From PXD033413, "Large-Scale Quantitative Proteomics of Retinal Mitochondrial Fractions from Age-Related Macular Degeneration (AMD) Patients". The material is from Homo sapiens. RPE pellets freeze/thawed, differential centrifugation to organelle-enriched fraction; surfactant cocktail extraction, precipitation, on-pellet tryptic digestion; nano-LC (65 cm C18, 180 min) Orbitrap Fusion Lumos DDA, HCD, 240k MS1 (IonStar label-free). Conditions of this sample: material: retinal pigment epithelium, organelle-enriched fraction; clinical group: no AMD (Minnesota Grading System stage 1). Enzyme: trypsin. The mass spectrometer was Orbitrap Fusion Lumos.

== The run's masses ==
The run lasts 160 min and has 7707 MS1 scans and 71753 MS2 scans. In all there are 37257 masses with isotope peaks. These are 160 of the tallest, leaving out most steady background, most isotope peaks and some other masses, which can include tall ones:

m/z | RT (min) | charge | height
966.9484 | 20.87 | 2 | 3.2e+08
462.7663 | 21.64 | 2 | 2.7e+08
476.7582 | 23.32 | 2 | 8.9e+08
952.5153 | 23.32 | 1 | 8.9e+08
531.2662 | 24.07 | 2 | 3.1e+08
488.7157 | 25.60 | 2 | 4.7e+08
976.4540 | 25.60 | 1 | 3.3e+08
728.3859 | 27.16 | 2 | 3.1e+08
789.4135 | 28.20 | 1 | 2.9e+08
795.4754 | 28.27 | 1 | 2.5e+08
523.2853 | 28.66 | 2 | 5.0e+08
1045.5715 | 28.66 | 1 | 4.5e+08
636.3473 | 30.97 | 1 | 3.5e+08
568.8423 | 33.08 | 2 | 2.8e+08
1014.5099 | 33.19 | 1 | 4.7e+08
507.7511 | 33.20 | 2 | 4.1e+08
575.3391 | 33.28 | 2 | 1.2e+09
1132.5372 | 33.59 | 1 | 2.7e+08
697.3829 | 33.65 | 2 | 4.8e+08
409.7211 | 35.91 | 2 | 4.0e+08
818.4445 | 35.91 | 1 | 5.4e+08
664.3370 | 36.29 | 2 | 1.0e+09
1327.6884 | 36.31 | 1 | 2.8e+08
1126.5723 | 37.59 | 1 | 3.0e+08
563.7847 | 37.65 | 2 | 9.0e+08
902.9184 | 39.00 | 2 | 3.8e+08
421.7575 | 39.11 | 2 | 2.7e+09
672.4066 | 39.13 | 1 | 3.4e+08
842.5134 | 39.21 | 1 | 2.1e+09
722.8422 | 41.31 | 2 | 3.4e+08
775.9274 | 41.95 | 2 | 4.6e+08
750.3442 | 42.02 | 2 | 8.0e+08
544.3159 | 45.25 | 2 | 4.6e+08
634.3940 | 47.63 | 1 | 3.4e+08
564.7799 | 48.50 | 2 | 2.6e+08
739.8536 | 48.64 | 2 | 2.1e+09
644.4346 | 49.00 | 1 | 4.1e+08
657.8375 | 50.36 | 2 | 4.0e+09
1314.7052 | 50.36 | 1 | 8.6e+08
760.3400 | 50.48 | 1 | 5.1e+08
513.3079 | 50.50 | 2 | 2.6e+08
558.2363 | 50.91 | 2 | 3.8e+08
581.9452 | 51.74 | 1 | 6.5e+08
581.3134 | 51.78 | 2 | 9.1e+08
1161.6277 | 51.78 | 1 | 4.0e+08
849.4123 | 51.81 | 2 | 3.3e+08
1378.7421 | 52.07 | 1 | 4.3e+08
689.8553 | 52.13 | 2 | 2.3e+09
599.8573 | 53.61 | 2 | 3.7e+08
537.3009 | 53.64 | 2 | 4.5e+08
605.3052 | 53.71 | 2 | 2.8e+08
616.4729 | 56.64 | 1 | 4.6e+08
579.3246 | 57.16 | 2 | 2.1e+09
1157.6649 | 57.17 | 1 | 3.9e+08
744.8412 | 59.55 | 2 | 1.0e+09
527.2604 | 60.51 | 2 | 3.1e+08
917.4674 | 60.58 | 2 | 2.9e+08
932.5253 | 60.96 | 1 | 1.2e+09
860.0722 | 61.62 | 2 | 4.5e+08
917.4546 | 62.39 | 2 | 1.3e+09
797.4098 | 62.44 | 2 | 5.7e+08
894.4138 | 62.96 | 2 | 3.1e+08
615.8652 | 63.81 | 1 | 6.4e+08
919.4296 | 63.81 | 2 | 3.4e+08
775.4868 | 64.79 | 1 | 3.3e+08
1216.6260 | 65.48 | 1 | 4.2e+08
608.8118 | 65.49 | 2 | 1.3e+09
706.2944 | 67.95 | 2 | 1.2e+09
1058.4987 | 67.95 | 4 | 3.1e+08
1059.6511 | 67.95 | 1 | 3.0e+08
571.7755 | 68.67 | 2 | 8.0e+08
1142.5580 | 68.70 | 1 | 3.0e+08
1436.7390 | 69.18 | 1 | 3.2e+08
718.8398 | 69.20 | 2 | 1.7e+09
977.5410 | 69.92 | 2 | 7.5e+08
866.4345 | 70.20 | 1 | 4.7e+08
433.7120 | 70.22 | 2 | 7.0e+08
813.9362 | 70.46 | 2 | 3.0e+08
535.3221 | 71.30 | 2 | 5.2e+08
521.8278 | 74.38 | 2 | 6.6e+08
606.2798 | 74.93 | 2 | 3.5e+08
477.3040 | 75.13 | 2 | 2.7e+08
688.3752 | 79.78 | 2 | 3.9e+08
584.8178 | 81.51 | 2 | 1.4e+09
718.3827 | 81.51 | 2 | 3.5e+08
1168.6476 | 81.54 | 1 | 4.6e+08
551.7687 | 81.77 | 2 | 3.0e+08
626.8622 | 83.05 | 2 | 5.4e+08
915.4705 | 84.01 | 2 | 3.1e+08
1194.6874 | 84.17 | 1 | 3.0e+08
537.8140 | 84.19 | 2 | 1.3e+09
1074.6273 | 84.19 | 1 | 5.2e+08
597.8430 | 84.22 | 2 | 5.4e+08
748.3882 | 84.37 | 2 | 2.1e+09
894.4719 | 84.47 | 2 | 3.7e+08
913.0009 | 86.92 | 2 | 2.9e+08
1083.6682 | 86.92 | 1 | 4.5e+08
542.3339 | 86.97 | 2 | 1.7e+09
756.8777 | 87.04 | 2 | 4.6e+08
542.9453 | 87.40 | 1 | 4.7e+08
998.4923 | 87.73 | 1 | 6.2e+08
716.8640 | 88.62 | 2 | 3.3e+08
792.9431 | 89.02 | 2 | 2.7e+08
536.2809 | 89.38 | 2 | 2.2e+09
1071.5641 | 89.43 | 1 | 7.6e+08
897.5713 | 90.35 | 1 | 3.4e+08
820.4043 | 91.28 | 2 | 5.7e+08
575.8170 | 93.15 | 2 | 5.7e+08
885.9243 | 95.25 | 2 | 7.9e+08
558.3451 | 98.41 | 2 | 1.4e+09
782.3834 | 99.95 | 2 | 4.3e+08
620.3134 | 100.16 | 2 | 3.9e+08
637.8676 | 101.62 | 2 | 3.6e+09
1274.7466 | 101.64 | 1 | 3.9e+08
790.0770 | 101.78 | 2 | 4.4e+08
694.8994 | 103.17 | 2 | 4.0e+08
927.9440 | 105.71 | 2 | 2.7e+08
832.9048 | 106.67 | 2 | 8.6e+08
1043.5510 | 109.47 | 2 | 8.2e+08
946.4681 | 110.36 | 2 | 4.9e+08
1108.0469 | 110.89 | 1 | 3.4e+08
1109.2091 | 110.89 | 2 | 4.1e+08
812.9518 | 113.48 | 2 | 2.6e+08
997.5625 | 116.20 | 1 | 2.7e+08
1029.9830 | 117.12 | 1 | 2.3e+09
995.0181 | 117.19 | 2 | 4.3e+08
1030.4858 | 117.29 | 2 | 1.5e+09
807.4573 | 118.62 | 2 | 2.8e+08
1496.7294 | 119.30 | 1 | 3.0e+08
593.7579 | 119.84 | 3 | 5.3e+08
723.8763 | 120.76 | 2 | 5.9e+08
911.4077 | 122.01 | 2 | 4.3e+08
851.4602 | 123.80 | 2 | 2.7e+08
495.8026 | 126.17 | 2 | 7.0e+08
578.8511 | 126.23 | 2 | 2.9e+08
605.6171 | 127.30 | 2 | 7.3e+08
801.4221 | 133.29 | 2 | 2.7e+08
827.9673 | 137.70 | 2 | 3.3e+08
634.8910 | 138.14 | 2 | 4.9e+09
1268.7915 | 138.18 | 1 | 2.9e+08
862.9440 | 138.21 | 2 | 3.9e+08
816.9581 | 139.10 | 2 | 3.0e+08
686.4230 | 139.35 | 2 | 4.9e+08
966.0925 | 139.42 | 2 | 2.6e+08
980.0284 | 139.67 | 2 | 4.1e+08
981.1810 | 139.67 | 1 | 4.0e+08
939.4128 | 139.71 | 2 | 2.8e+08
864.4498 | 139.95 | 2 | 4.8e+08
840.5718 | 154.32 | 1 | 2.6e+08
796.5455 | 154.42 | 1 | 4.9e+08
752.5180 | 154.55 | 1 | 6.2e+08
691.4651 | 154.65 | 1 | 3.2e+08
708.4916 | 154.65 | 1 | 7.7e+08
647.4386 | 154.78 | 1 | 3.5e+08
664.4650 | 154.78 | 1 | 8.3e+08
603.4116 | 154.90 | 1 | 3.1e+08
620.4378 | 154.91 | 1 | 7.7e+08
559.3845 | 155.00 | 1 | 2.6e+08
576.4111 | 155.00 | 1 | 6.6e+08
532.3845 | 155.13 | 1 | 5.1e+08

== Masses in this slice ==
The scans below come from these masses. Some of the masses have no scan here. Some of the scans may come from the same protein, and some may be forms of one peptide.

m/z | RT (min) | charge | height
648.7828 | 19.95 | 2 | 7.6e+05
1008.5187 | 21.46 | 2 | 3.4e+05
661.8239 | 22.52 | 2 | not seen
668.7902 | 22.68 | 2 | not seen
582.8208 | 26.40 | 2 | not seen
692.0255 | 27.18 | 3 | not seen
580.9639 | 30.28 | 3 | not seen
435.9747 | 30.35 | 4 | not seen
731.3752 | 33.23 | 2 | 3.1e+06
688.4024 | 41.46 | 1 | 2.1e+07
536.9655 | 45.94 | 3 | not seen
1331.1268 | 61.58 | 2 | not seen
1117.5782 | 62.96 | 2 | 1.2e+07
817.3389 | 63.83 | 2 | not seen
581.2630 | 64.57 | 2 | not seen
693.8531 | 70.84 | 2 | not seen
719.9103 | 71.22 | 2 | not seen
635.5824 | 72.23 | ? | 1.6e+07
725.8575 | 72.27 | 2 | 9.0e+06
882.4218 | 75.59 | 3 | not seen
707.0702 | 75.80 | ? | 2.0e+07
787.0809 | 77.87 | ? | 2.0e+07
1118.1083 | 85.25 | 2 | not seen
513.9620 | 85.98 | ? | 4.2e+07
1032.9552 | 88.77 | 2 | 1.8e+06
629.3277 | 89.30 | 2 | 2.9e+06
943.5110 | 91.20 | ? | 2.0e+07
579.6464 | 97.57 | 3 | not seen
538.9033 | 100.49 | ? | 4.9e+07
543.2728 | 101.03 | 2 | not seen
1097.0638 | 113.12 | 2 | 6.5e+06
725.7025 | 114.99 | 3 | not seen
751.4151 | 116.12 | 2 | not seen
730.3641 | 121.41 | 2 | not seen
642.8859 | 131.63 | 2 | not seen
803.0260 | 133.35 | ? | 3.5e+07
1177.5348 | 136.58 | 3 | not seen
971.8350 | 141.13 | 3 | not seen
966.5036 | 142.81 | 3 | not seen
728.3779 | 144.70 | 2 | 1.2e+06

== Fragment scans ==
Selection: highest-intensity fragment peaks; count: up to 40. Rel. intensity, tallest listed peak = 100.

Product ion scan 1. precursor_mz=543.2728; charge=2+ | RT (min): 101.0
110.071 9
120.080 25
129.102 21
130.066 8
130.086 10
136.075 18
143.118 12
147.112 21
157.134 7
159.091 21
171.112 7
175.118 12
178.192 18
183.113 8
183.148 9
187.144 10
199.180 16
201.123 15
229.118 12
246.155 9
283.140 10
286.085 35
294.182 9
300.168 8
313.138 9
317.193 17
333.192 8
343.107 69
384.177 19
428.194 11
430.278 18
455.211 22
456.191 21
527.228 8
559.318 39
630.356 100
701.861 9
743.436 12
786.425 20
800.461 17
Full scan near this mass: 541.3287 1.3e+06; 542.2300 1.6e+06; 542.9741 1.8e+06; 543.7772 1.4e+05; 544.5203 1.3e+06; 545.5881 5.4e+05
Ion assignments: 175.12 (y1 +R), 246.16 (y2 +A), 317.19 (y3 +A), 430.28 (y4 +L), 559.32 (y5 +E), 630.36 (y6 +A), 743.44 (y7 +L), 800.46 (y8 +G), 286.09 (b3 +C[Pyro-carbamidomethyl]AA), 343.11 (b4 +G), 456.19 (b5 +L), 527.23 (b6 +A), 300.17 (y3-17), 428.19 (a5), 143.12 (internal-GL-28), 171.11 (internal-GL)
Sequence: C[Pyro-carbamidomethyl]AAGLAELAAR [0.70]; anything else [0.30]
From: COP9 signalosome complex subunit 1 (GPS1, Q13098), if the peptide is right

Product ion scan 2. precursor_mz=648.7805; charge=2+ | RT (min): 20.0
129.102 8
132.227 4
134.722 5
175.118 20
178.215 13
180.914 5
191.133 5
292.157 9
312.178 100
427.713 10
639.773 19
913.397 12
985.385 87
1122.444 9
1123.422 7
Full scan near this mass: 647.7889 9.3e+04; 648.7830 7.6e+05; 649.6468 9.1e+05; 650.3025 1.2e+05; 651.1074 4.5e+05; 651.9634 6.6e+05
Ion assignments: 175.12 (y1 +R), 312.18 (y2 +H), 427.71 (y7(2+)), 985.39 (b9), 1122.44 (b10 +H), 639.77 (precursor-18(2+))
Sequence: [Gln->pyro-Glu]-QSDEVGDRDHR [0.90]
From: Alpha-taxilin (TXLNA, P40222)

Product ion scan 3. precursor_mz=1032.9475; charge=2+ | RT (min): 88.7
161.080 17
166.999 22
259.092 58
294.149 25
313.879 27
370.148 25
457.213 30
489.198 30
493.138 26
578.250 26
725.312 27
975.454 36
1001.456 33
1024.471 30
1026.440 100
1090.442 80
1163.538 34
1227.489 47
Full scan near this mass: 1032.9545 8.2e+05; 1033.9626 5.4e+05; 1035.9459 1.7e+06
Ion assignments: 294.15 (y2 +M[Oxidation]K), 457.21 (y3 +Y), 1090.44 (y8), 1227.49 (y9 +H), 259.09 (b2 +EE), 578.25 (b5 +FTA), 725.31 (b6 +F), 975.45 (b8 +LH), 1026.44 (y8-64), 489.20 (b4-18)
Sequence: EEFTAFLHPEEYDYM[Oxidation]K [0.90]
From: Calumenin (CALU, O43852)

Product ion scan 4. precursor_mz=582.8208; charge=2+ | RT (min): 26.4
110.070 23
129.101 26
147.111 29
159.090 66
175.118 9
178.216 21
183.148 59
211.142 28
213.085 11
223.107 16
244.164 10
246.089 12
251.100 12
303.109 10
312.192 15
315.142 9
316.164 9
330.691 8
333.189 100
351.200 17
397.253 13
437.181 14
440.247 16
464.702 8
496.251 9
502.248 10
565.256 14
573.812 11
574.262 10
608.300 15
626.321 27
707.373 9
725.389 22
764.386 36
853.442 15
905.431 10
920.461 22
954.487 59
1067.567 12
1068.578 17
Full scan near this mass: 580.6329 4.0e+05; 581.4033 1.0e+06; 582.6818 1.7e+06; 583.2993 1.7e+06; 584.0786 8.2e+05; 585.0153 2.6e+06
Ion assignments: 147.11 (y1 +K), 397.25 (y3 +HI), 626.32 (y6 +GGD), 725.39 (y7 +V), 853.44 (y8 +Q), 954.49 (y9 +T), 1067.57 (y10 +L), 211.14 (b2 +PL), 312.19 (b3 +T), 440.25 (b4 +Q), 905.43 (b9), 129.10 (y1-18), 608.30 (y6-18), 707.37 (y7-18), 183.15 (a2), 573.81 (precursor-18(2+)), 110.07 (H immonium)
Sequence: PLTQVGGDHIK [0.99]
From: Filamin-B (FLNB, O75369)

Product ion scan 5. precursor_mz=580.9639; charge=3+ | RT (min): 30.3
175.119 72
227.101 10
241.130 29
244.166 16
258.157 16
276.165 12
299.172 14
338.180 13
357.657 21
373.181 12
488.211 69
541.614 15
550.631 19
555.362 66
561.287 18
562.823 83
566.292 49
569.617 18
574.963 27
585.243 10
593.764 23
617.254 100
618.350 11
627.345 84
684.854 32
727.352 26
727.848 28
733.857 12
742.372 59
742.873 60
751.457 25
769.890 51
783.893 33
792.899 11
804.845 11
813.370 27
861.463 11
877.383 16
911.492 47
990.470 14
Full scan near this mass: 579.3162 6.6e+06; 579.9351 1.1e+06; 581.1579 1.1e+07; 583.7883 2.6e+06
Ion assignments: 175.12 (y1 +R), 555.36 (y5), 562.82 (y10(2+)), 627.35 (y11(2+) +E), 684.85 (y12(2+) +D), 742.37 (y13(2+) +D), 258.16 (b2 +TR), 373.18 (b3 +D), 488.21 (b4 +D), 617.25 (b5 +E), 357.66 (b6(2+) +P), 813.37 (b7 +V), 593.76 (b10(2+) +C[Carbamidomethyl]GR), 727.35 (b13(2+) +PLG), 783.89 (b14(2+) +I), 751.46 (y7-17), 911.49 (y8-17), 733.86 (y13-17(2+)), 241.13 (b2-17), 574.96 (precursor-18(3+)), 227.10 (internal-EP), 727.85 (b13(2+) iso1), 742.87 (y13(2+) iso1)
Sequence: TRDDEPVC[Carbamidomethyl]GRPLGIR [0.99]
From: Adipocyte plasma membrane-associated protein (APMAP, Q9HDC9)

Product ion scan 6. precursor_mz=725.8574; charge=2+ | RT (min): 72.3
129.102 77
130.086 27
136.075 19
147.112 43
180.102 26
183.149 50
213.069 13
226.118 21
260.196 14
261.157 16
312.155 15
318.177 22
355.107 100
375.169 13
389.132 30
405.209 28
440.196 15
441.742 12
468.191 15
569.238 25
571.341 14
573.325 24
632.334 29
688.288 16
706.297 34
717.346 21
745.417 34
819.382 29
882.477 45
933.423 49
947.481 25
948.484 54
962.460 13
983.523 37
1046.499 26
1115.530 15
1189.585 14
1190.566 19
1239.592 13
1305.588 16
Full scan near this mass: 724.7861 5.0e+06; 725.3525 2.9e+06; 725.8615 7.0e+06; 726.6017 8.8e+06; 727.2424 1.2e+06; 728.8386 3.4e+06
Ion assignments: 147.11 (y1 +K), 261.16 (y2 +N), 318.18 (y3 +G), 405.21 (y4 +S), 632.33 (y6 +NL), 745.42 (y7 +L), 882.48 (y8 +H), 441.74 (y8(2+)), 983.52 (y9 +T), 355.11 (b3 +C[Pyro-carbamidomethyl]PN), 468.19 (b4 +L), 569.24 (b5 +T), 706.30 (b6 +H), 819.38 (b7 +L), 933.42 (b8 +N), 1046.50 (b9 +L), 1190.57 (b11 +SG), 129.10 (y1-18), 130.09 (y1-17), 688.29 (b6-18), 1115.53 (b10-18), 213.07 (a2), 440.20 (a4), 717.35 (precursor-17(2+))
Sequence: C[Pyro-carbamidomethyl]PNLTHLNLSGNK [0.70]; anything else [0.30]
From: Acidic leucine-rich nuclear phosphoprotein 32 family member A (ANP32A, P39687), if the peptide is right

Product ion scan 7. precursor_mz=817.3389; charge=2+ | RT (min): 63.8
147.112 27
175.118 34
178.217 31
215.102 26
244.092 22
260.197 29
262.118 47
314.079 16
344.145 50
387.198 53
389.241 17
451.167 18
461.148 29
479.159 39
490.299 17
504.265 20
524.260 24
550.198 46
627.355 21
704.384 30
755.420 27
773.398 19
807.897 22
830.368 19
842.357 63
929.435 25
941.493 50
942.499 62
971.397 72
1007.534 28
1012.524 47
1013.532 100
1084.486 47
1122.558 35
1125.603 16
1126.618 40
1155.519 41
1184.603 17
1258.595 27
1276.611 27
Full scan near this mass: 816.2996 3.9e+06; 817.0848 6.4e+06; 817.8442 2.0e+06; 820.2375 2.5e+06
Ion assignments: 175.12 (y1 +R), 387.20 (y3 +PD), 524.26 (y4 +H), 842.36 (y7 +SC[Carbamidomethyl]A), 971.40 (y8 +E), 1084.49 (y9 +L), 1155.52 (y10 +A), 479.16 (b4), 550.20 (b5 +A), 314.08 (b3-18), 461.15 (b4-18), 451.17 (a4)
Sequence: C[Pyro-carbamidomethyl]TSFALESC[Carbamidomethyl]AHPDR [0.70]; anything else [0.30]
From: Protein-cysteine N-palmitoyltransferase HHAT-like protein (HHATL, Q9HCP6), if the peptide is right

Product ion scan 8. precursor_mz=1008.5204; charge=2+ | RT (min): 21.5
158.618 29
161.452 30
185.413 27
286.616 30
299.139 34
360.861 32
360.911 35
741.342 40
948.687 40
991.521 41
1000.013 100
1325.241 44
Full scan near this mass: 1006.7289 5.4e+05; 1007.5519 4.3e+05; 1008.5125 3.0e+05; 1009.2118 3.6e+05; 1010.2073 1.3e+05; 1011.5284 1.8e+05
Ion assignments: 741.34 (y6), 991.52 (b9), 1000.01 (precursor-17(2+))
Sequence: EKTPPRPQGQRPEPENR [0.60]; anything else [0.40]
From: E3 ubiquitin-protein ligase RNF185 (RNF185, Q96GF1), if the peptide is right

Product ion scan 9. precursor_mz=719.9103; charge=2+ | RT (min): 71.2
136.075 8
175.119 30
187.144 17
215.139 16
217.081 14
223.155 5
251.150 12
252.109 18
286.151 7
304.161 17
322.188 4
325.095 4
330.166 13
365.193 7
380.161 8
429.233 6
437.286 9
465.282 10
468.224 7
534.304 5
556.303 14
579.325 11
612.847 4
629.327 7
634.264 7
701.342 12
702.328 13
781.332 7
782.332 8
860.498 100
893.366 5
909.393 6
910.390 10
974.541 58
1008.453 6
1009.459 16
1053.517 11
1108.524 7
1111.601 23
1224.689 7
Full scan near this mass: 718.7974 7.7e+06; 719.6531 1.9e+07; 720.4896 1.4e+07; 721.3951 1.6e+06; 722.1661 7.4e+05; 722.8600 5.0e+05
Ion assignments: 175.12 (y1 +R), 322.19 (y2 +F), 860.50 (y7), 974.54 (y8 +N), 1111.60 (y9 +H), 556.30 (y9(2+)), 1224.69 (y10 +L), 612.85 (y10(2+)), 215.14 (b2 +TL), 465.28 (b4 +LH), 579.33 (b5 +N), 187.14 (a2), 437.29 (a4), 223.16 (internal-LH-28), 251.15 (internal-LH), 252.11 (internal-HN), 365.19 (internal-LHN)
Sequence: TLLHNPTLQVFR [0.99]
From: Receptor for retinol uptake STRA6 (STRA6, Q9BX79)

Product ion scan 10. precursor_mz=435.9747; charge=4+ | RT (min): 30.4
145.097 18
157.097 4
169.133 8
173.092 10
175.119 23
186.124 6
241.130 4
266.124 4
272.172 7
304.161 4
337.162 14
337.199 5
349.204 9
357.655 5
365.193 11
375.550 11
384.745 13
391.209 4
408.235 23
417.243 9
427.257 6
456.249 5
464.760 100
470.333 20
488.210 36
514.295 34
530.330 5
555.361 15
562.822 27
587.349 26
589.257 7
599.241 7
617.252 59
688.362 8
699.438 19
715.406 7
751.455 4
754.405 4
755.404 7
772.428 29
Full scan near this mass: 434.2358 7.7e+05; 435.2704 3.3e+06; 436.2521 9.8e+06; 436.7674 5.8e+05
The same neutral mass as scan 5, in a different charge state and at about the same time. The peaks in common include that scan's b4, b5, b6(2+), y1, y5 and y10(2+).
Ion assignments: 175.12 (y1 +R), 555.36 (y5), 384.75 (y7(2+) +GR), 464.76 (y8(2+) +C[Carbamidomethyl]), 514.30 (y9(2+) +V), 562.82 (y10(2+) +P), 375.55 (y10(3+)), 488.21 (b4), 617.25 (b5 +E), 357.66 (b6(2+) +P), 751.46 (y7-17), 456.25 (y8-17(2+)), 241.13 (b2-17), 599.24 (b5-18), 589.26 (a5)
Sequence: TRDDEPVC[Carbamidomethyl]GRPLGIR [0.99]
From: Adipocyte plasma membrane-associated protein (APMAP, Q9HDC9)

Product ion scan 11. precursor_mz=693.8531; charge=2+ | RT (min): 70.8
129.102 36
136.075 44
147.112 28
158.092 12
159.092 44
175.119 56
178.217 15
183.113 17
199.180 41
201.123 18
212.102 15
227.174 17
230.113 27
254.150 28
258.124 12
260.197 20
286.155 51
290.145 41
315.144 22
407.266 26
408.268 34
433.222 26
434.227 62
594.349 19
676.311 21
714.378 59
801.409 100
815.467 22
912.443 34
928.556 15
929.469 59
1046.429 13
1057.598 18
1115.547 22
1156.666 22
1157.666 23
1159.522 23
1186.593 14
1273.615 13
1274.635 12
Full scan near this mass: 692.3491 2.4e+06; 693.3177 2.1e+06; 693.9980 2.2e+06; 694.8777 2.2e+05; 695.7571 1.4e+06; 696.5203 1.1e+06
Ion assignments: 175.12 (y1 +R), 290.15 (y2 +D), 714.38 (y6), 801.41 (y7 +S), 929.47 (y8 +Q), 1115.55 (y9 +W), 1186.59 (y10 +A), 1273.62 (y11 +S), 201.12 (b2 +IS), 158.09 (y1-17), 912.44 (y8-17), 183.11 (b2-18), 254.15 (b3-18), 258.12 (internal-AW), 315.14 (internal-WQ), 159.09 (W immonium)
Sequence: ISAWQSPVLDDR [0.99]
From: Non-lysosomal glucosylceramidase (GBA2, Q9HCG7)

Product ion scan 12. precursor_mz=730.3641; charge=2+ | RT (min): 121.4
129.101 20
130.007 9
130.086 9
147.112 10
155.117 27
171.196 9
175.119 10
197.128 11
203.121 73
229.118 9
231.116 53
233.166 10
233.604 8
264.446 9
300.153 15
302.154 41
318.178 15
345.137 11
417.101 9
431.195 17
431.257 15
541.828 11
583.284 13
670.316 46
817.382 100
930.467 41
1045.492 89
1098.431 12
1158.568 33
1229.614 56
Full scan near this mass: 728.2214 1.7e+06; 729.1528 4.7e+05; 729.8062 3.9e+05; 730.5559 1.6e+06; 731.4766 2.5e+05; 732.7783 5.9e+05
Ion assignments: 175.12 (y1 +R), 583.28 (y5), 670.32 (y6 +S), 817.38 (y7 +F), 930.47 (y8 +I), 1045.49 (y9 +D), 1158.57 (y10 +L), 1229.61 (y11 +A), 231.12 (b2 +VM), 302.15 (b3 +A), 203.12 (a2), 229.12 (internal-LD), 300.15 (internal-ALD), 431.20 (internal-MALD)
Sequence: VMALDIFSSYTGR [0.99]
From: Multiple PDZ domain protein (MPDZ, O75970)

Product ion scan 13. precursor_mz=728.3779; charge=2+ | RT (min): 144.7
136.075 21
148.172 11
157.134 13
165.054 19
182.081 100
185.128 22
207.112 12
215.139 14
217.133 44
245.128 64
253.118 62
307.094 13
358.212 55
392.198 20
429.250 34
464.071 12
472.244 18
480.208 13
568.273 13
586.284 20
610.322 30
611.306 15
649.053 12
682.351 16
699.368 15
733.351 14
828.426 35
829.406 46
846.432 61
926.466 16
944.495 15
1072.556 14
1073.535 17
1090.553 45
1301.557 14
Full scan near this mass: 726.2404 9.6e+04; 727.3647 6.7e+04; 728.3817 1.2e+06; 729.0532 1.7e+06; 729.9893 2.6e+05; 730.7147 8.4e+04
Ion assignments: 182.08 (y1 +Y), 253.12 (y2 +A), 610.32 (y5 +PFL), 828.43 (y7 +AF), 215.14 (b2 +LT), 699.37 (b7), 846.43 (b8 +F), 1090.55 (b10 +PF), 611.31 (b6-17), 829.41 (b8-17), 926.47 (b9-17), 1072.56 (b10-18), 1073.54 (b10-17), 157.13 (internal-LA-28), 185.13 (internal-LA), 217.13 (internal-FP-28), 245.13 (internal-FP), 358.21 (internal-PFL), 392.20 (internal-FPF), 429.25 (internal-PFLA), 136.08 (Y immonium)
Sequence: LTLDNAAFPFLAY [0.99]
From: Transferrin receptor protein 1 (TFRC, P02786)

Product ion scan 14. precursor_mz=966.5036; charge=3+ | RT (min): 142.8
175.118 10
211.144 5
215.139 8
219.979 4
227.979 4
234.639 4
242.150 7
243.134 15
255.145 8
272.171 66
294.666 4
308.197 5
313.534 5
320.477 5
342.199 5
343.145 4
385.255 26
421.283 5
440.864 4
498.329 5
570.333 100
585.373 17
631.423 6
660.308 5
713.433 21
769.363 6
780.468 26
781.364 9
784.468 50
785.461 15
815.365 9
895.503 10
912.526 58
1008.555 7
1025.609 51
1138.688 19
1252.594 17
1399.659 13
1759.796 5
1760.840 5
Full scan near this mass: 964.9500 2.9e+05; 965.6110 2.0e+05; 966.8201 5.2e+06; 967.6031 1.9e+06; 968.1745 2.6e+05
Ion assignments: 175.12 (y1 +R), 272.17 (y2 +P), 385.26 (y3 +L), 585.37 (y5 +SL), 713.43 (y6 +Q), 784.47 (y7 +A), 912.53 (y8 +Q), 1025.61 (y9 +L), 1138.69 (y10 +L), 243.13 (b2 +IE), 342.20 (b3 +V), 1252.59 (b12), 1399.66 (b13 +F), 1759.80 (b16 +C[Carbamidomethyl]SL), 255.15 (y2-17), 895.50 (y8-17), 815.37 (b15-17(2+)), 215.14 (a2), 211.14 (internal-LP), 242.15 (internal-LQ)
Sequence: IEVSQSHPAMTAFC[Carbamidomethyl]SLLLQAQSLLPR [0.99]
From: Receptor for retinol uptake STRA6 (STRA6, Q9BX79)

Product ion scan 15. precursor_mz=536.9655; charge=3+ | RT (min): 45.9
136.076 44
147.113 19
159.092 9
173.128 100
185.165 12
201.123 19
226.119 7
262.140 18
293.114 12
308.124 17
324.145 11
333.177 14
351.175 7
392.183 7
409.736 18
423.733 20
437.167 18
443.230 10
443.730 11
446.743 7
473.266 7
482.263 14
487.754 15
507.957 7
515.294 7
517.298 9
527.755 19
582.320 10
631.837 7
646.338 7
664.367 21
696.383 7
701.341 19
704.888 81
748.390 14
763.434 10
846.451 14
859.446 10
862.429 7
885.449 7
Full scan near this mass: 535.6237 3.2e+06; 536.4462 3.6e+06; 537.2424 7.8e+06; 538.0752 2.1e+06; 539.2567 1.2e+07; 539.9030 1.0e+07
Ion assignments: 147.11 (y1 +K), 262.14 (y2 +D), 333.18 (y3 +A), 517.30 (y5 +AI), 664.37 (y6 +F), 763.43 (y7 +V), 704.89 (y13(2+)), 507.96 (y14(3+) +L), 201.12 (b2 +SL), 515.29 (b5 +GTR), 846.45 (b8 +PPH), 423.73 (b8(2+)), 473.27 (b9(2+) +V), 582.32 (b11(2+) +FA), 173.13 (a2)
Sequence: SLGTRPPHVFAIADK [0.99]
From: Unconventional myosin-VI (MYO6, Q9UM54)

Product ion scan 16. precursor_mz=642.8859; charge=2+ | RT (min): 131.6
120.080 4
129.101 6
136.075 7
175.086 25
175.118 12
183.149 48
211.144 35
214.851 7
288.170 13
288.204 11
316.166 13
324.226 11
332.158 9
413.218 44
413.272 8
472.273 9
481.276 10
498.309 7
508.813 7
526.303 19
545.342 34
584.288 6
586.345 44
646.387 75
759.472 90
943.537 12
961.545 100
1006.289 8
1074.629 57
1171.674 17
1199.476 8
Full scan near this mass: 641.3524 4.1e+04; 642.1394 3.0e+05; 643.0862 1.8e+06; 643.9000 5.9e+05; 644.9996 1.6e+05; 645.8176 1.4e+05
Ion assignments: none made
Sequence: unassigned

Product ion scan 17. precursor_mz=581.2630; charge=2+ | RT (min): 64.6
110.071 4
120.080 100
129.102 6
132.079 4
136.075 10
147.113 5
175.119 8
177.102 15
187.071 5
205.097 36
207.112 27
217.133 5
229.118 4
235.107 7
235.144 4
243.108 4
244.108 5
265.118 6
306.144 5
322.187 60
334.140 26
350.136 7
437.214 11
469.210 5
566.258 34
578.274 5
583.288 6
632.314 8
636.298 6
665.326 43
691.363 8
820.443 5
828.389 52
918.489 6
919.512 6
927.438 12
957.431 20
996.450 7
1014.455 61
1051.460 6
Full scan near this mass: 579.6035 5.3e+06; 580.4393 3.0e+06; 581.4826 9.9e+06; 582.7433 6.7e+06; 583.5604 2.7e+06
Ion assignments: 175.12 (y1 +R), 322.19 (y2 +F), 437.21 (y3 +D), 566.26 (y4 +E), 665.33 (y5 +V), 828.39 (y6 +Y), 957.43 (y7 +E), 1014.46 (y8 +G), 205.10 (b2 +FG), 334.14 (b3 +E), 996.45 (y8-18), 177.10 (a2), 306.14 (a3), 187.07 (internal-GE), 229.12 (internal-VE), 350.14 (internal-GEY), 120.08 (F immonium), 136.08 (Y immonium)
Sequence: FGEYVEDFR [0.99]
From: GRAM domain-containing protein 4 (GRAMD4, Q6IC98)

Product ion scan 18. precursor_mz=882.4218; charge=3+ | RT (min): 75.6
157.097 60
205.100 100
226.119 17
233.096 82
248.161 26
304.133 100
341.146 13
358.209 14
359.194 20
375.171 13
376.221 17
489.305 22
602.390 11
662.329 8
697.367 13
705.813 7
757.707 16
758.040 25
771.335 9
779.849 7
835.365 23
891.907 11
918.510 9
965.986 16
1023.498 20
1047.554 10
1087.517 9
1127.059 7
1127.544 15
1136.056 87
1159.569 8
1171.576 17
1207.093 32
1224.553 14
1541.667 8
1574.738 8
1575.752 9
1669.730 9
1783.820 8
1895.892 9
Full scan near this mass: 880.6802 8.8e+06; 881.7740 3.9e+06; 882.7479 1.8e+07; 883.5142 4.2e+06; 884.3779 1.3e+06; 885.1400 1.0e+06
Ion assignments: 248.16 (y2 +TK), 376.22 (y3 +Q), 489.31 (y4 +L), 602.39 (y5 +L), 918.51 (y8 +GMQ), 1047.55 (y9 +E), 1574.74 (y14), 965.99 (y17(2+) +SLR), 1023.50 (y18(2+) +D), 1087.52 (y19(2+) +Q), 1136.06 (y20(2+) +P), 1171.58 (y21(2+) +A), 1207.09 (y22(2+) +A), 233.10 (b2 +TM), 304.13 (b3 +A), 375.17 (b4 +A), 358.21 (y3-18), 359.19 (y3-17), 1127.06 (y20-18(2+)), 1127.54 (y20-17(2+)), 205.10 (a2), 226.12 (internal-PQ), 341.15 (internal-PQD), 697.37 (internal-PQDSLR), 1575.75 (y14 iso1)
Sequence: TMAAPQDSLRPGEEDEGMQLLQTK [0.99]
From: Receptor for retinol uptake STRA6 (STRA6, Q9BX79)

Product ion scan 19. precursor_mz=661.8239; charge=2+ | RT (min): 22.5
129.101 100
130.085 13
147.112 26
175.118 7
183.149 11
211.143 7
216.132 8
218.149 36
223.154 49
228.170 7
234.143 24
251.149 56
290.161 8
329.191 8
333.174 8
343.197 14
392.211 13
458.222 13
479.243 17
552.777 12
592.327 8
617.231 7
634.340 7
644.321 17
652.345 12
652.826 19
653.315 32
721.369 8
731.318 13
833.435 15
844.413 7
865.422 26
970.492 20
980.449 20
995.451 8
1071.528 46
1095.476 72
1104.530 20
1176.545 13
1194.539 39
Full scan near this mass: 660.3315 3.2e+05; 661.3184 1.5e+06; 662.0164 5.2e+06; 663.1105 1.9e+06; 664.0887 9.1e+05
Ion assignments: 147.11 (y1 +K), 234.14 (y2 +S), 392.21 (y4 +SA), 479.24 (y5 +S), 592.33 (y6 +L), 721.37 (y7 +E), 865.42 (y9 +GS), 980.45 (y10 +D), 1095.48 (y11 +D), 1194.54 (y12 +V), 228.17 (b2 +KV), 343.20 (b3 +D), 458.22 (b4 +D), 731.32 (b7 +GSE), 1176.55 (b12), 129.10 (y1-18), 130.09 (y1-17), 216.13 (y2-18), 211.14 (b2-17), 653.32 (precursor-17(2+))
Sequence: KVDDGSELSSASK [0.99]
From: Medium-wave-sensitive opsin 2 (OPN1MW2, P0DN77) (or a close relative)
Apparently also in the isolation window: HLTHAQSTLDAK, 2+, precursor 661.35. Ions: 218.15 (y2), 251.15 (b2), 333.17 (y3), 634.34 (y6), 833.44 (y8), 970.49 (y9)

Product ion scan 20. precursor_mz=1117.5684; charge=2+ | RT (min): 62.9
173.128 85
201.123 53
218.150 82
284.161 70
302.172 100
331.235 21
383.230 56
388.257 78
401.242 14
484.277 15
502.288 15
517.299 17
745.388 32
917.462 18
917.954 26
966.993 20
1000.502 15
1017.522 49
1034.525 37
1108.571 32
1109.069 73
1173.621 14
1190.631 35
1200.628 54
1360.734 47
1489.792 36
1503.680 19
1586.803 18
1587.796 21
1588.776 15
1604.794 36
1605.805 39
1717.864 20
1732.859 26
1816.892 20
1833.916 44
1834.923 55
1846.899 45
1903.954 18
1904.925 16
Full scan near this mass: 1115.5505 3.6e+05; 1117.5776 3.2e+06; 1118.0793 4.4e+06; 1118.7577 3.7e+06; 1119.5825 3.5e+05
Ion assignments: 218.15 (y2 +AK), 331.24 (y3 +L), 388.26 (y4 +G), 517.30 (y5 +E), 1034.53 (y10), 1190.63 (y11 +R), 1360.73 (y13 +GI), 1489.79 (y14 +E), 745.39 (y14(2+)), 1604.79 (y15 +D), 1732.86 (y16 +Q), 1833.92 (y17 +T), 917.46 (y17(2+)), 966.99 (y18(2+) +V), 1017.52 (y19(2+) +T), 201.12 (b2 +SI), 302.17 (b3 +T), 401.24 (b4 +V), 502.29 (b5 +T), 1200.63 (b11), 1586.80 (b15), 1717.86 (b16 +M), 1846.90 (b17 +E), 1173.62 (y11-17), 1587.80 (y15-17), 1816.89 (y17-17), 284.16 (b3-18), 383.23 (b4-18), 484.28 (b5-18), 1000.50 (b19-17(2+)), 173.13 (a2), 1108.57 (precursor-18(2+)), 1109.07 (precursor-17(2+)), 1605.81 (y15 iso1), 1834.92 (y17 iso1)
Sequence: SITVTQDEGIRPSTTMEGLAK [0.99]
From: 3-ketoacyl-CoA thiolase, peroxisomal (ACAA1, P09110)

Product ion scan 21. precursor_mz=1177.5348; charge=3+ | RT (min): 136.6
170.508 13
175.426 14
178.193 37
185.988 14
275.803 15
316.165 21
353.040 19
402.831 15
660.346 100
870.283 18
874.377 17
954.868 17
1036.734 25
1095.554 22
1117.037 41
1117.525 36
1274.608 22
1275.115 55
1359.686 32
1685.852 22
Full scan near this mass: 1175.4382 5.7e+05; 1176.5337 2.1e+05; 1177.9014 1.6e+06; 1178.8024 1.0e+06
Ion assignments: 660.35 (y6), 1095.55 (y11), 1359.69 (y13 +TY), 1685.85 (y16 +VNI), 1117.04 (y21(2+)), 1274.61 (y24(2+) +PFA), 870.28 (b8), 316.17 (internal-PFA), 1275.12 (y24(2+) iso1)
Sequence: DGSC[Carbamidomethyl]SAEYIPFAPGDYDVNITYGGAHIPGSPFR [0.60]; anything else [0.40]
From: Filamin-B (FLNB, O75369), if the peptide is right

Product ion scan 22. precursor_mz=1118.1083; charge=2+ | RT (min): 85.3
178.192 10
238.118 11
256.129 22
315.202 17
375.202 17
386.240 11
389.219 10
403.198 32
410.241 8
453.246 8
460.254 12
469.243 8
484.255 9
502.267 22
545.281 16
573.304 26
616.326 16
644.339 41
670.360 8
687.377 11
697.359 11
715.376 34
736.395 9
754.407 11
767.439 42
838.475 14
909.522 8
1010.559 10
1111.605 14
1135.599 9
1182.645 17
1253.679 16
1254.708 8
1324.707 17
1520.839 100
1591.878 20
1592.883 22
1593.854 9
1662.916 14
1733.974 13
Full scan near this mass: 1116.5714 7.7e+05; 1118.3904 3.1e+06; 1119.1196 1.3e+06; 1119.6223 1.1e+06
Ion assignments: none made
Sequence: no confident match

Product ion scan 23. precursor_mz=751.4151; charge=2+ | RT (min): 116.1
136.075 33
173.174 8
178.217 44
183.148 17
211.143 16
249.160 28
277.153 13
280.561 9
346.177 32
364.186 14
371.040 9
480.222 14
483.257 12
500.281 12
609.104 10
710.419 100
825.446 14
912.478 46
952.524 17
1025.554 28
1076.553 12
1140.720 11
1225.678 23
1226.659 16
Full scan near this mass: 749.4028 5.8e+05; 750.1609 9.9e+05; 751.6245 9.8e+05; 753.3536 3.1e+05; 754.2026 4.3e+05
Ion assignments: 500.28 (y4), 710.42 (y6 +PI), 825.45 (y7 +D), 912.48 (y8 +S), 1025.55 (y9 +L), 1225.68 (y11 +SL), 277.15 (b2 +LY), 364.19 (b3 +S), 483.26 (y4-17), 346.18 (b3-18), 249.16 (a2), 183.15 (internal-PI-28), 211.14 (internal-PI), 136.08 (Y immonium)
Sequence: LYSLLSDPIPEVR [0.99]
From: Regulatory-associated protein of mTOR (RPTOR, Q8N122)

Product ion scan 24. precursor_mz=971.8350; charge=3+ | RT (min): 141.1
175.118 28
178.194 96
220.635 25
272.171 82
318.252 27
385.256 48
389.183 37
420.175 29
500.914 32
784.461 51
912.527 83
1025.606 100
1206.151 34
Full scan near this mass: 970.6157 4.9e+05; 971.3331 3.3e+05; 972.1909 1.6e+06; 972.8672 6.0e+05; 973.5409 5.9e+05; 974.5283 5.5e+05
Compared with scan 14, this peptide measures about 15.99 Da heavier. The peaks in common include that scan's y1, y2, y3, y7, y8 and y9.
Ion assignments: 175.12 (y1 +R), 272.17 (y2 +P), 385.26 (y3 +L), 784.46 (y7), 912.53 (y8 +Q), 1025.61 (y9 +L)
Sequence: IEVSQSHPAM[Oxidation]TAFC[Carbamidomethyl]SLLLQAQSLLPR [0.60]; anything else [0.40]
From: Receptor for retinol uptake STRA6 (STRA6, Q9BX79), if the peptide is right

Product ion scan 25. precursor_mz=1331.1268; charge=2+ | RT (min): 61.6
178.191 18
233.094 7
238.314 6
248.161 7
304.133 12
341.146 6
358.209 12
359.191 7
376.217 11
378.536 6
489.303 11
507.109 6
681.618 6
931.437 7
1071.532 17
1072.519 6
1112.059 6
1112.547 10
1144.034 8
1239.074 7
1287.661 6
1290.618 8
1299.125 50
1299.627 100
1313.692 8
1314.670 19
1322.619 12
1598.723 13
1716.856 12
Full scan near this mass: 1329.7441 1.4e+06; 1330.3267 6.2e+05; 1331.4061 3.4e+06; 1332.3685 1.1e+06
Against scan 18, the neutral mass is about 16.00 Da heavier. The peaks in common include scan 18's b2, b3, y2, y3 and y4. Moved by the same mass, divided by the ion's charge: scan 18's y20(2+) to 1144.03.
Ion assignments: 248.16 (y2 +TK), 376.22 (y3 +Q), 489.30 (y4 +L), 1144.03 (y20(2+)), 233.09 (b2 +TM), 304.13 (b3 +A), 1071.53 (b10), 1598.72 (b15), 358.21 (y3-18), 359.19 (y3-17), 1299.13 (precursor-64(2+)), 1322.62 (precursor-17(2+)), 341.15 (internal-PQD), 1299.63 (precursor-64(2+) iso1)
Sequence: TMAAPQDSLRPGEEDEGM[Oxidation]QLLQTK [0.90]
From: Receptor for retinol uptake STRA6 (STRA6, Q9BX79)

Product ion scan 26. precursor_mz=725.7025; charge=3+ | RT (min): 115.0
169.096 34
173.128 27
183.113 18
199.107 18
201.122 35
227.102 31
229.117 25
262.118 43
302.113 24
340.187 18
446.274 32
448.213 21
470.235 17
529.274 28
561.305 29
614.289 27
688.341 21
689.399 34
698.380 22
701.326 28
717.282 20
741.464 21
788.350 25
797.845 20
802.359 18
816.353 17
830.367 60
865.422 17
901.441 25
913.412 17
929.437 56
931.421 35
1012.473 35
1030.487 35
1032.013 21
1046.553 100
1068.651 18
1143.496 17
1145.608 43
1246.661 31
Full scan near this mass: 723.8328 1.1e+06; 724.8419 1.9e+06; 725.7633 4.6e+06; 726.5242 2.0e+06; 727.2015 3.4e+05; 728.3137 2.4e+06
Ion assignments: 446.27 (y3 +WIK), 561.31 (y4 +D), 689.40 (y5 +K), 1046.55 (y8 +DEL), 1145.61 (y9 +V), 1246.66 (y10 +T), 229.12 (b2 +ID), 830.37 (b8), 929.44 (b9 +V), 1030.49 (b10 +T), 865.42 (b16(2+)), 1012.47 (b10-18), 614.29 (b12-17(2+)), 201.12 (a2), 901.44 (a9), 302.11 (internal-DW)
Sequence: IDGD[Dehydrated]KDGFVTVDELKDWIK [0.20]; IDGDKD[Dehydrated]GFVTVDELKDWIK [0.20]; anything else [0.60]
From: Calumenin (CALU, O43852), if the peptide is right

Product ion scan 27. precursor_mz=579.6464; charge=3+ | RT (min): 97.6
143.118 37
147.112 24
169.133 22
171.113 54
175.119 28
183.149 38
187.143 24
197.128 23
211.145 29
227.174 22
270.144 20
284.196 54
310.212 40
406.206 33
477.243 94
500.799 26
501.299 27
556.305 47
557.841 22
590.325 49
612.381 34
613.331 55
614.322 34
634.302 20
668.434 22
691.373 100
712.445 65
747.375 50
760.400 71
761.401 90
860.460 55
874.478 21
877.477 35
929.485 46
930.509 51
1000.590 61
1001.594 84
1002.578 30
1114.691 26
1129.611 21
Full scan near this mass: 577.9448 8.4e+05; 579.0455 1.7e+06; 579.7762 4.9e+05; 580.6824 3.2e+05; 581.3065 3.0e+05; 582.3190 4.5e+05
Ion assignments: 175.12 (y1 +R), 406.21 (y4 +SGS), 477.24 (y5 +A), 590.33 (y6 +L), 691.37 (y7 +T), 877.48 (y9 +SV), 634.30 (b7), 747.38 (b8 +L), 860.46 (b9 +L), 929.49 (b10-18), 1129.61 (b12-18)
Sequence: GGGHPLDLLSVTLASGSR [0.90]
From: Sphingosine kinase 2 (SPHK2, Q9NRA0)

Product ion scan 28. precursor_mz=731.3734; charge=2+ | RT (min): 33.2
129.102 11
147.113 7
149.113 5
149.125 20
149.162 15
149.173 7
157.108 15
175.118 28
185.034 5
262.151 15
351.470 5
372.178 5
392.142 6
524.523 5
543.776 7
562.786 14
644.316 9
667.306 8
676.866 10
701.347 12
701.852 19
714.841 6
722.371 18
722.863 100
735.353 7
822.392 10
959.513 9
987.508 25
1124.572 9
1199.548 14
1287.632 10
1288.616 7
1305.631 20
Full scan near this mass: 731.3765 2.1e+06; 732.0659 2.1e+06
Ion assignments: 175.12 (y1 +R), 735.35 (y5), 822.39 (y6 +S), 1305.63 (y10), 987.51 (b8), 1124.57 (b9 +H), 562.79 (b9(2+)), 1287.63 (b10 +Y), 644.32 (b10(2+)), 157.11 (y1-18), 1288.62 (y10-17), 959.51 (a8), 722.37 (precursor-18(2+)), 722.86 (precursor-17(2+))
Sequence: RPC[Carbamidomethyl]LISPYHYR [0.99]
From: Lipase maturation factor 1 (LMF1, Q96S06)

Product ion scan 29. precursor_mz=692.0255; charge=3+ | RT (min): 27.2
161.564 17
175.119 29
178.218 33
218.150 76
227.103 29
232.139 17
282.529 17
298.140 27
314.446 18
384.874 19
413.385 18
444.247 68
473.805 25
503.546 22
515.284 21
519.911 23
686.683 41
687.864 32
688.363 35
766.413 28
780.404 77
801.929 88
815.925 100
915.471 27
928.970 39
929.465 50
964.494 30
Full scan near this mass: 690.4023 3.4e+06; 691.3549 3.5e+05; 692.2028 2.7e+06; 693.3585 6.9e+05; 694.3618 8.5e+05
Ion assignments: 218.15 (y2 +AK), 444.25 (y4 +PE), 515.28 (y5 +A), 473.81 (b8(2+)), 687.86 (b12(2+)), 780.40 (b14(2+) +GQ), 815.93 (b15(2+) +A), 928.97 (b17(2+) +PE), 964.49 (b18(2+) +A), 175.12 (b3-18(2+)), 227.10 (internal-PE), 298.14 (internal-APE), 688.36 (b12(2+) iso1), 929.47 (b17(2+) iso1)
Sequence: RPLRPQVVTDD[Dehydrated]DGQAPEAK [0.10]; RPLRPQVVTDDD[Dehydrated]GQAPEAK [0.10]; RPLRPQVVTD[Dehydrated]DDGQAPEAK [0.10]; RPLRPQVVT[Dehydrated]DDDGQAPEAK [0.05]; anything else [0.65]
From: Adipocyte plasma membrane-associated protein (APMAP, Q9HDC9), if the peptide is right

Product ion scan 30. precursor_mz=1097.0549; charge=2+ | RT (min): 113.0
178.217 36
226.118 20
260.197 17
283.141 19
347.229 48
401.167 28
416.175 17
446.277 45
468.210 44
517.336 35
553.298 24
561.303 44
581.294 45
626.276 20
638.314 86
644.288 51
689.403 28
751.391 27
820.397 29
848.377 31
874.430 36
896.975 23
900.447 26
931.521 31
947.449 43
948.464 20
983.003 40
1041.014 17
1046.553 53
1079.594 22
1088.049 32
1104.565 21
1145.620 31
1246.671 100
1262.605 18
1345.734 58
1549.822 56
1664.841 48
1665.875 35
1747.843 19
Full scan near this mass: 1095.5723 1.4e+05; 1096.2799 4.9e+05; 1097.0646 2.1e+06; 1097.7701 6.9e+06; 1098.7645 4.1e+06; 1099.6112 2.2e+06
Ion assignments: 260.20 (y2 +IK), 446.28 (y3 +W), 561.30 (y4 +D), 689.40 (y5 +K), 931.52 (y7 +EL), 1046.55 (y8 +D), 1145.62 (y9 +V), 1246.67 (y10 +T), 1345.73 (y11 +V), 1549.82 (y13 +GF), 1664.84 (y14 +D), 896.98 (y15(2+) +K), 983.00 (y17(2+) +GD), 401.17 (b4), 644.29 (b6 +KD), 848.38 (b8 +GF), 947.45 (b9 +V), 1262.61 (b12 +TVD), 1747.84 (b16), 874.43 (b16(2+)), 626.28 (b6-18), 1088.05 (precursor-18(2+)), 416.18 (internal-DGDK)
Sequence: IDGDKDGFVTVDELKDWIK [0.99]
From: Calumenin (CALU, O43852)

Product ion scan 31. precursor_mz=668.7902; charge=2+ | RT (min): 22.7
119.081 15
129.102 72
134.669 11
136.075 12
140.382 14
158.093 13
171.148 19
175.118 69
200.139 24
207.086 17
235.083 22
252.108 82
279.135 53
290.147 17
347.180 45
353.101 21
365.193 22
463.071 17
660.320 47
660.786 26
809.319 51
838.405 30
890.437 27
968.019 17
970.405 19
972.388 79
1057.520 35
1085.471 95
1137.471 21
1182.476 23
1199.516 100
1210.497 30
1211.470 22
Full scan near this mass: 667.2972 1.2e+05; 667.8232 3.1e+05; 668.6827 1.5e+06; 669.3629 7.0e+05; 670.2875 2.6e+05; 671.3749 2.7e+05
Ion assignments: 175.12 (y1 +R), 290.15 (y2 +D), 809.32 (y7), 972.39 (y8 +Y), 1085.47 (y9 +L), 1199.52 (y10 +N), 252.11 (b2 +HN), 365.19 (b3 +L), 158.09 (y1-17), 235.08 (b2-17), 347.18 (b3-18), 136.08 (Y immonium)
Sequence: HNLYSSESEDR [0.99]
From: Nicotinamide/nicotinic acid mononucleotide adenylyltransferase 1 (NMNAT1, Q9HAN9)

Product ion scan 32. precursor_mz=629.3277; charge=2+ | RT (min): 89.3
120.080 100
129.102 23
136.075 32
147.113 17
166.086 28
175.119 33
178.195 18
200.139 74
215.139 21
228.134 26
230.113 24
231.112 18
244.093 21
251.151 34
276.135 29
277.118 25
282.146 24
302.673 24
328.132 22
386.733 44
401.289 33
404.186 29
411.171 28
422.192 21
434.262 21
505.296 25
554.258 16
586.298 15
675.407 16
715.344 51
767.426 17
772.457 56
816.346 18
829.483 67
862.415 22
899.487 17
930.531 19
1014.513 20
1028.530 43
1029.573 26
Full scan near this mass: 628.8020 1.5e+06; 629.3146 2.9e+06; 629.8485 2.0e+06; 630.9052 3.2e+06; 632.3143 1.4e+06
Ion assignments: 147.11 (y1 +K), 434.26 (y4 +STV), 505.30 (y5 +A), 675.41 (y7 +GI), 772.46 (y8 +P), 386.73 (y8(2+)), 829.48 (y9 +G), 930.53 (y10 +T), 328.13 (b3 +C[Pyro-carbamidomethyl]LA), 129.10 (y1-18), 411.17 (b4-18), 230.11 (internal-ATG)
Sequence: C[Pyro-carbamidomethyl]LATGPGIASTVK [0.70]; anything else [0.30]
From: Filamin-B (FLNB, O75369), if the peptide is right

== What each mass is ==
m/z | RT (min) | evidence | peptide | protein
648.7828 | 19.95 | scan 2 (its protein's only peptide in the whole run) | [Gln->pyro-Glu]-QSDEVGDRDHR | TXLNA (rests on one peptide)
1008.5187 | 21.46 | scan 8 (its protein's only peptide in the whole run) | EKTPPRPQGQRPEPENR (uncertain) | RNF185, if the peptide is right (rests on one peptide)
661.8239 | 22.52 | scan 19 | KVDDGSELSSASK | OPN1MW2 (or a close relative)
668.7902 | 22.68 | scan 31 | HNLYSSESEDR | NMNAT1
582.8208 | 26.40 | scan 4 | PLTQVGGDHIK | FLNB
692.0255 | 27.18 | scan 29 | RPLRPQVVTDD[Dehydrated]DGQAPEAK (only a guess) | APMAP, if the peptide is right
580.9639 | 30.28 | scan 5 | TRDDEPVC[Carbamidomethyl]GRPLGIR | APMAP
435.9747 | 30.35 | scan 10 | TRDDEPVC[Carbamidomethyl]GRPLGIR | APMAP
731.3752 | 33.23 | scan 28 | RPC[Carbamidomethyl]LISPYHYR | LMF1
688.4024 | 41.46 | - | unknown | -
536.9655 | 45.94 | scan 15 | SLGTRPPHVFAIADK | MYO6
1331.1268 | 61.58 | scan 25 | TMAAPQDSLRPGEEDEGM[Oxidation]QLLQTK | STRA6
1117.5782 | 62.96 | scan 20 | SITVTQDEGIRPSTTMEGLAK | ACAA1
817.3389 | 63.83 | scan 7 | C[Pyro-carbamidomethyl]TSFALESC[Carbamidomethyl]AHPDR (uncertain) | HHATL, if the peptide is right
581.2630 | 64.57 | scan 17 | FGEYVEDFR | GRAMD4
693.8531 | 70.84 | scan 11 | ISAWQSPVLDDR | GBA2
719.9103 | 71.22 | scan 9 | TLLHNPTLQVFR | STRA6
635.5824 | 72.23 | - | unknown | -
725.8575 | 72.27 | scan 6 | C[Pyro-carbamidomethyl]PNLTHLNLSGNK (uncertain) | ANP32A, if the peptide is right
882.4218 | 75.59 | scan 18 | TMAAPQDSLRPGEEDEGMQLLQTK | STRA6
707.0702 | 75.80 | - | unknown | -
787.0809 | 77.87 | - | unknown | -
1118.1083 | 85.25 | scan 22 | unknown | -
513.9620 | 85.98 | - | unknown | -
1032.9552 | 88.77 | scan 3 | EEFTAFLHPEEYDYM[Oxidation]K | CALU
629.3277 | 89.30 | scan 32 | C[Pyro-carbamidomethyl]LATGPGIASTVK (uncertain) | FLNB, if the peptide is right
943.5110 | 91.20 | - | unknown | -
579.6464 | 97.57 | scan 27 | GGGHPLDLLSVTLASGSR | SPHK2
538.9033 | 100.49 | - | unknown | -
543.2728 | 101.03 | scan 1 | C[Pyro-carbamidomethyl]AAGLAELAAR (uncertain) | GPS1, if the peptide is right
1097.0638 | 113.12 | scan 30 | IDGDKDGFVTVDELKDWIK | CALU
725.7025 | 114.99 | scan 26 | IDGD[Dehydrated]KDGFVTVDELKDWIK (only a guess) | CALU, if the peptide is right
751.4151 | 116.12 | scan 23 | LYSLLSDPIPEVR | RPTOR
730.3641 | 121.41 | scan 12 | VMALDIFSSYTGR | MPDZ
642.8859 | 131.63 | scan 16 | unknown | -
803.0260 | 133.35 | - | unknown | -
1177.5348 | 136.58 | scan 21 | DGSC[Carbamidomethyl]SAEYIPFAPGDYDVNITYGGAHIPGSPFR (uncertain) | FLNB, if the peptide is right
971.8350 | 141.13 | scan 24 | IEVSQSHPAM[Oxidation]TAFC[Carbamidomethyl]SLLLQAQSLLPR (uncertain) | STRA6, if the peptide is right
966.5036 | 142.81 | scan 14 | IEVSQSHPAMTAFC[Carbamidomethyl]SLLLQAQSLLPR | STRA6
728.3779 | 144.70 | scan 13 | LTLDNAAFPFLAY | TFRC

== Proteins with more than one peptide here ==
- Scans 3 and 30: 2 peptides of Calumenin (CALU, O43852). These scans cover residues 80-98 and 174-189 of its 315 residues. Scan 26 may belong here too.
- Scans 9, 14, 18 and 25: 3 peptides of Receptor for retinol uptake STRA6 (STRA6, Q9BX79). These scans cover residues 572-621 and 644-655 of its 667 residues. Scan 24 may belong here too.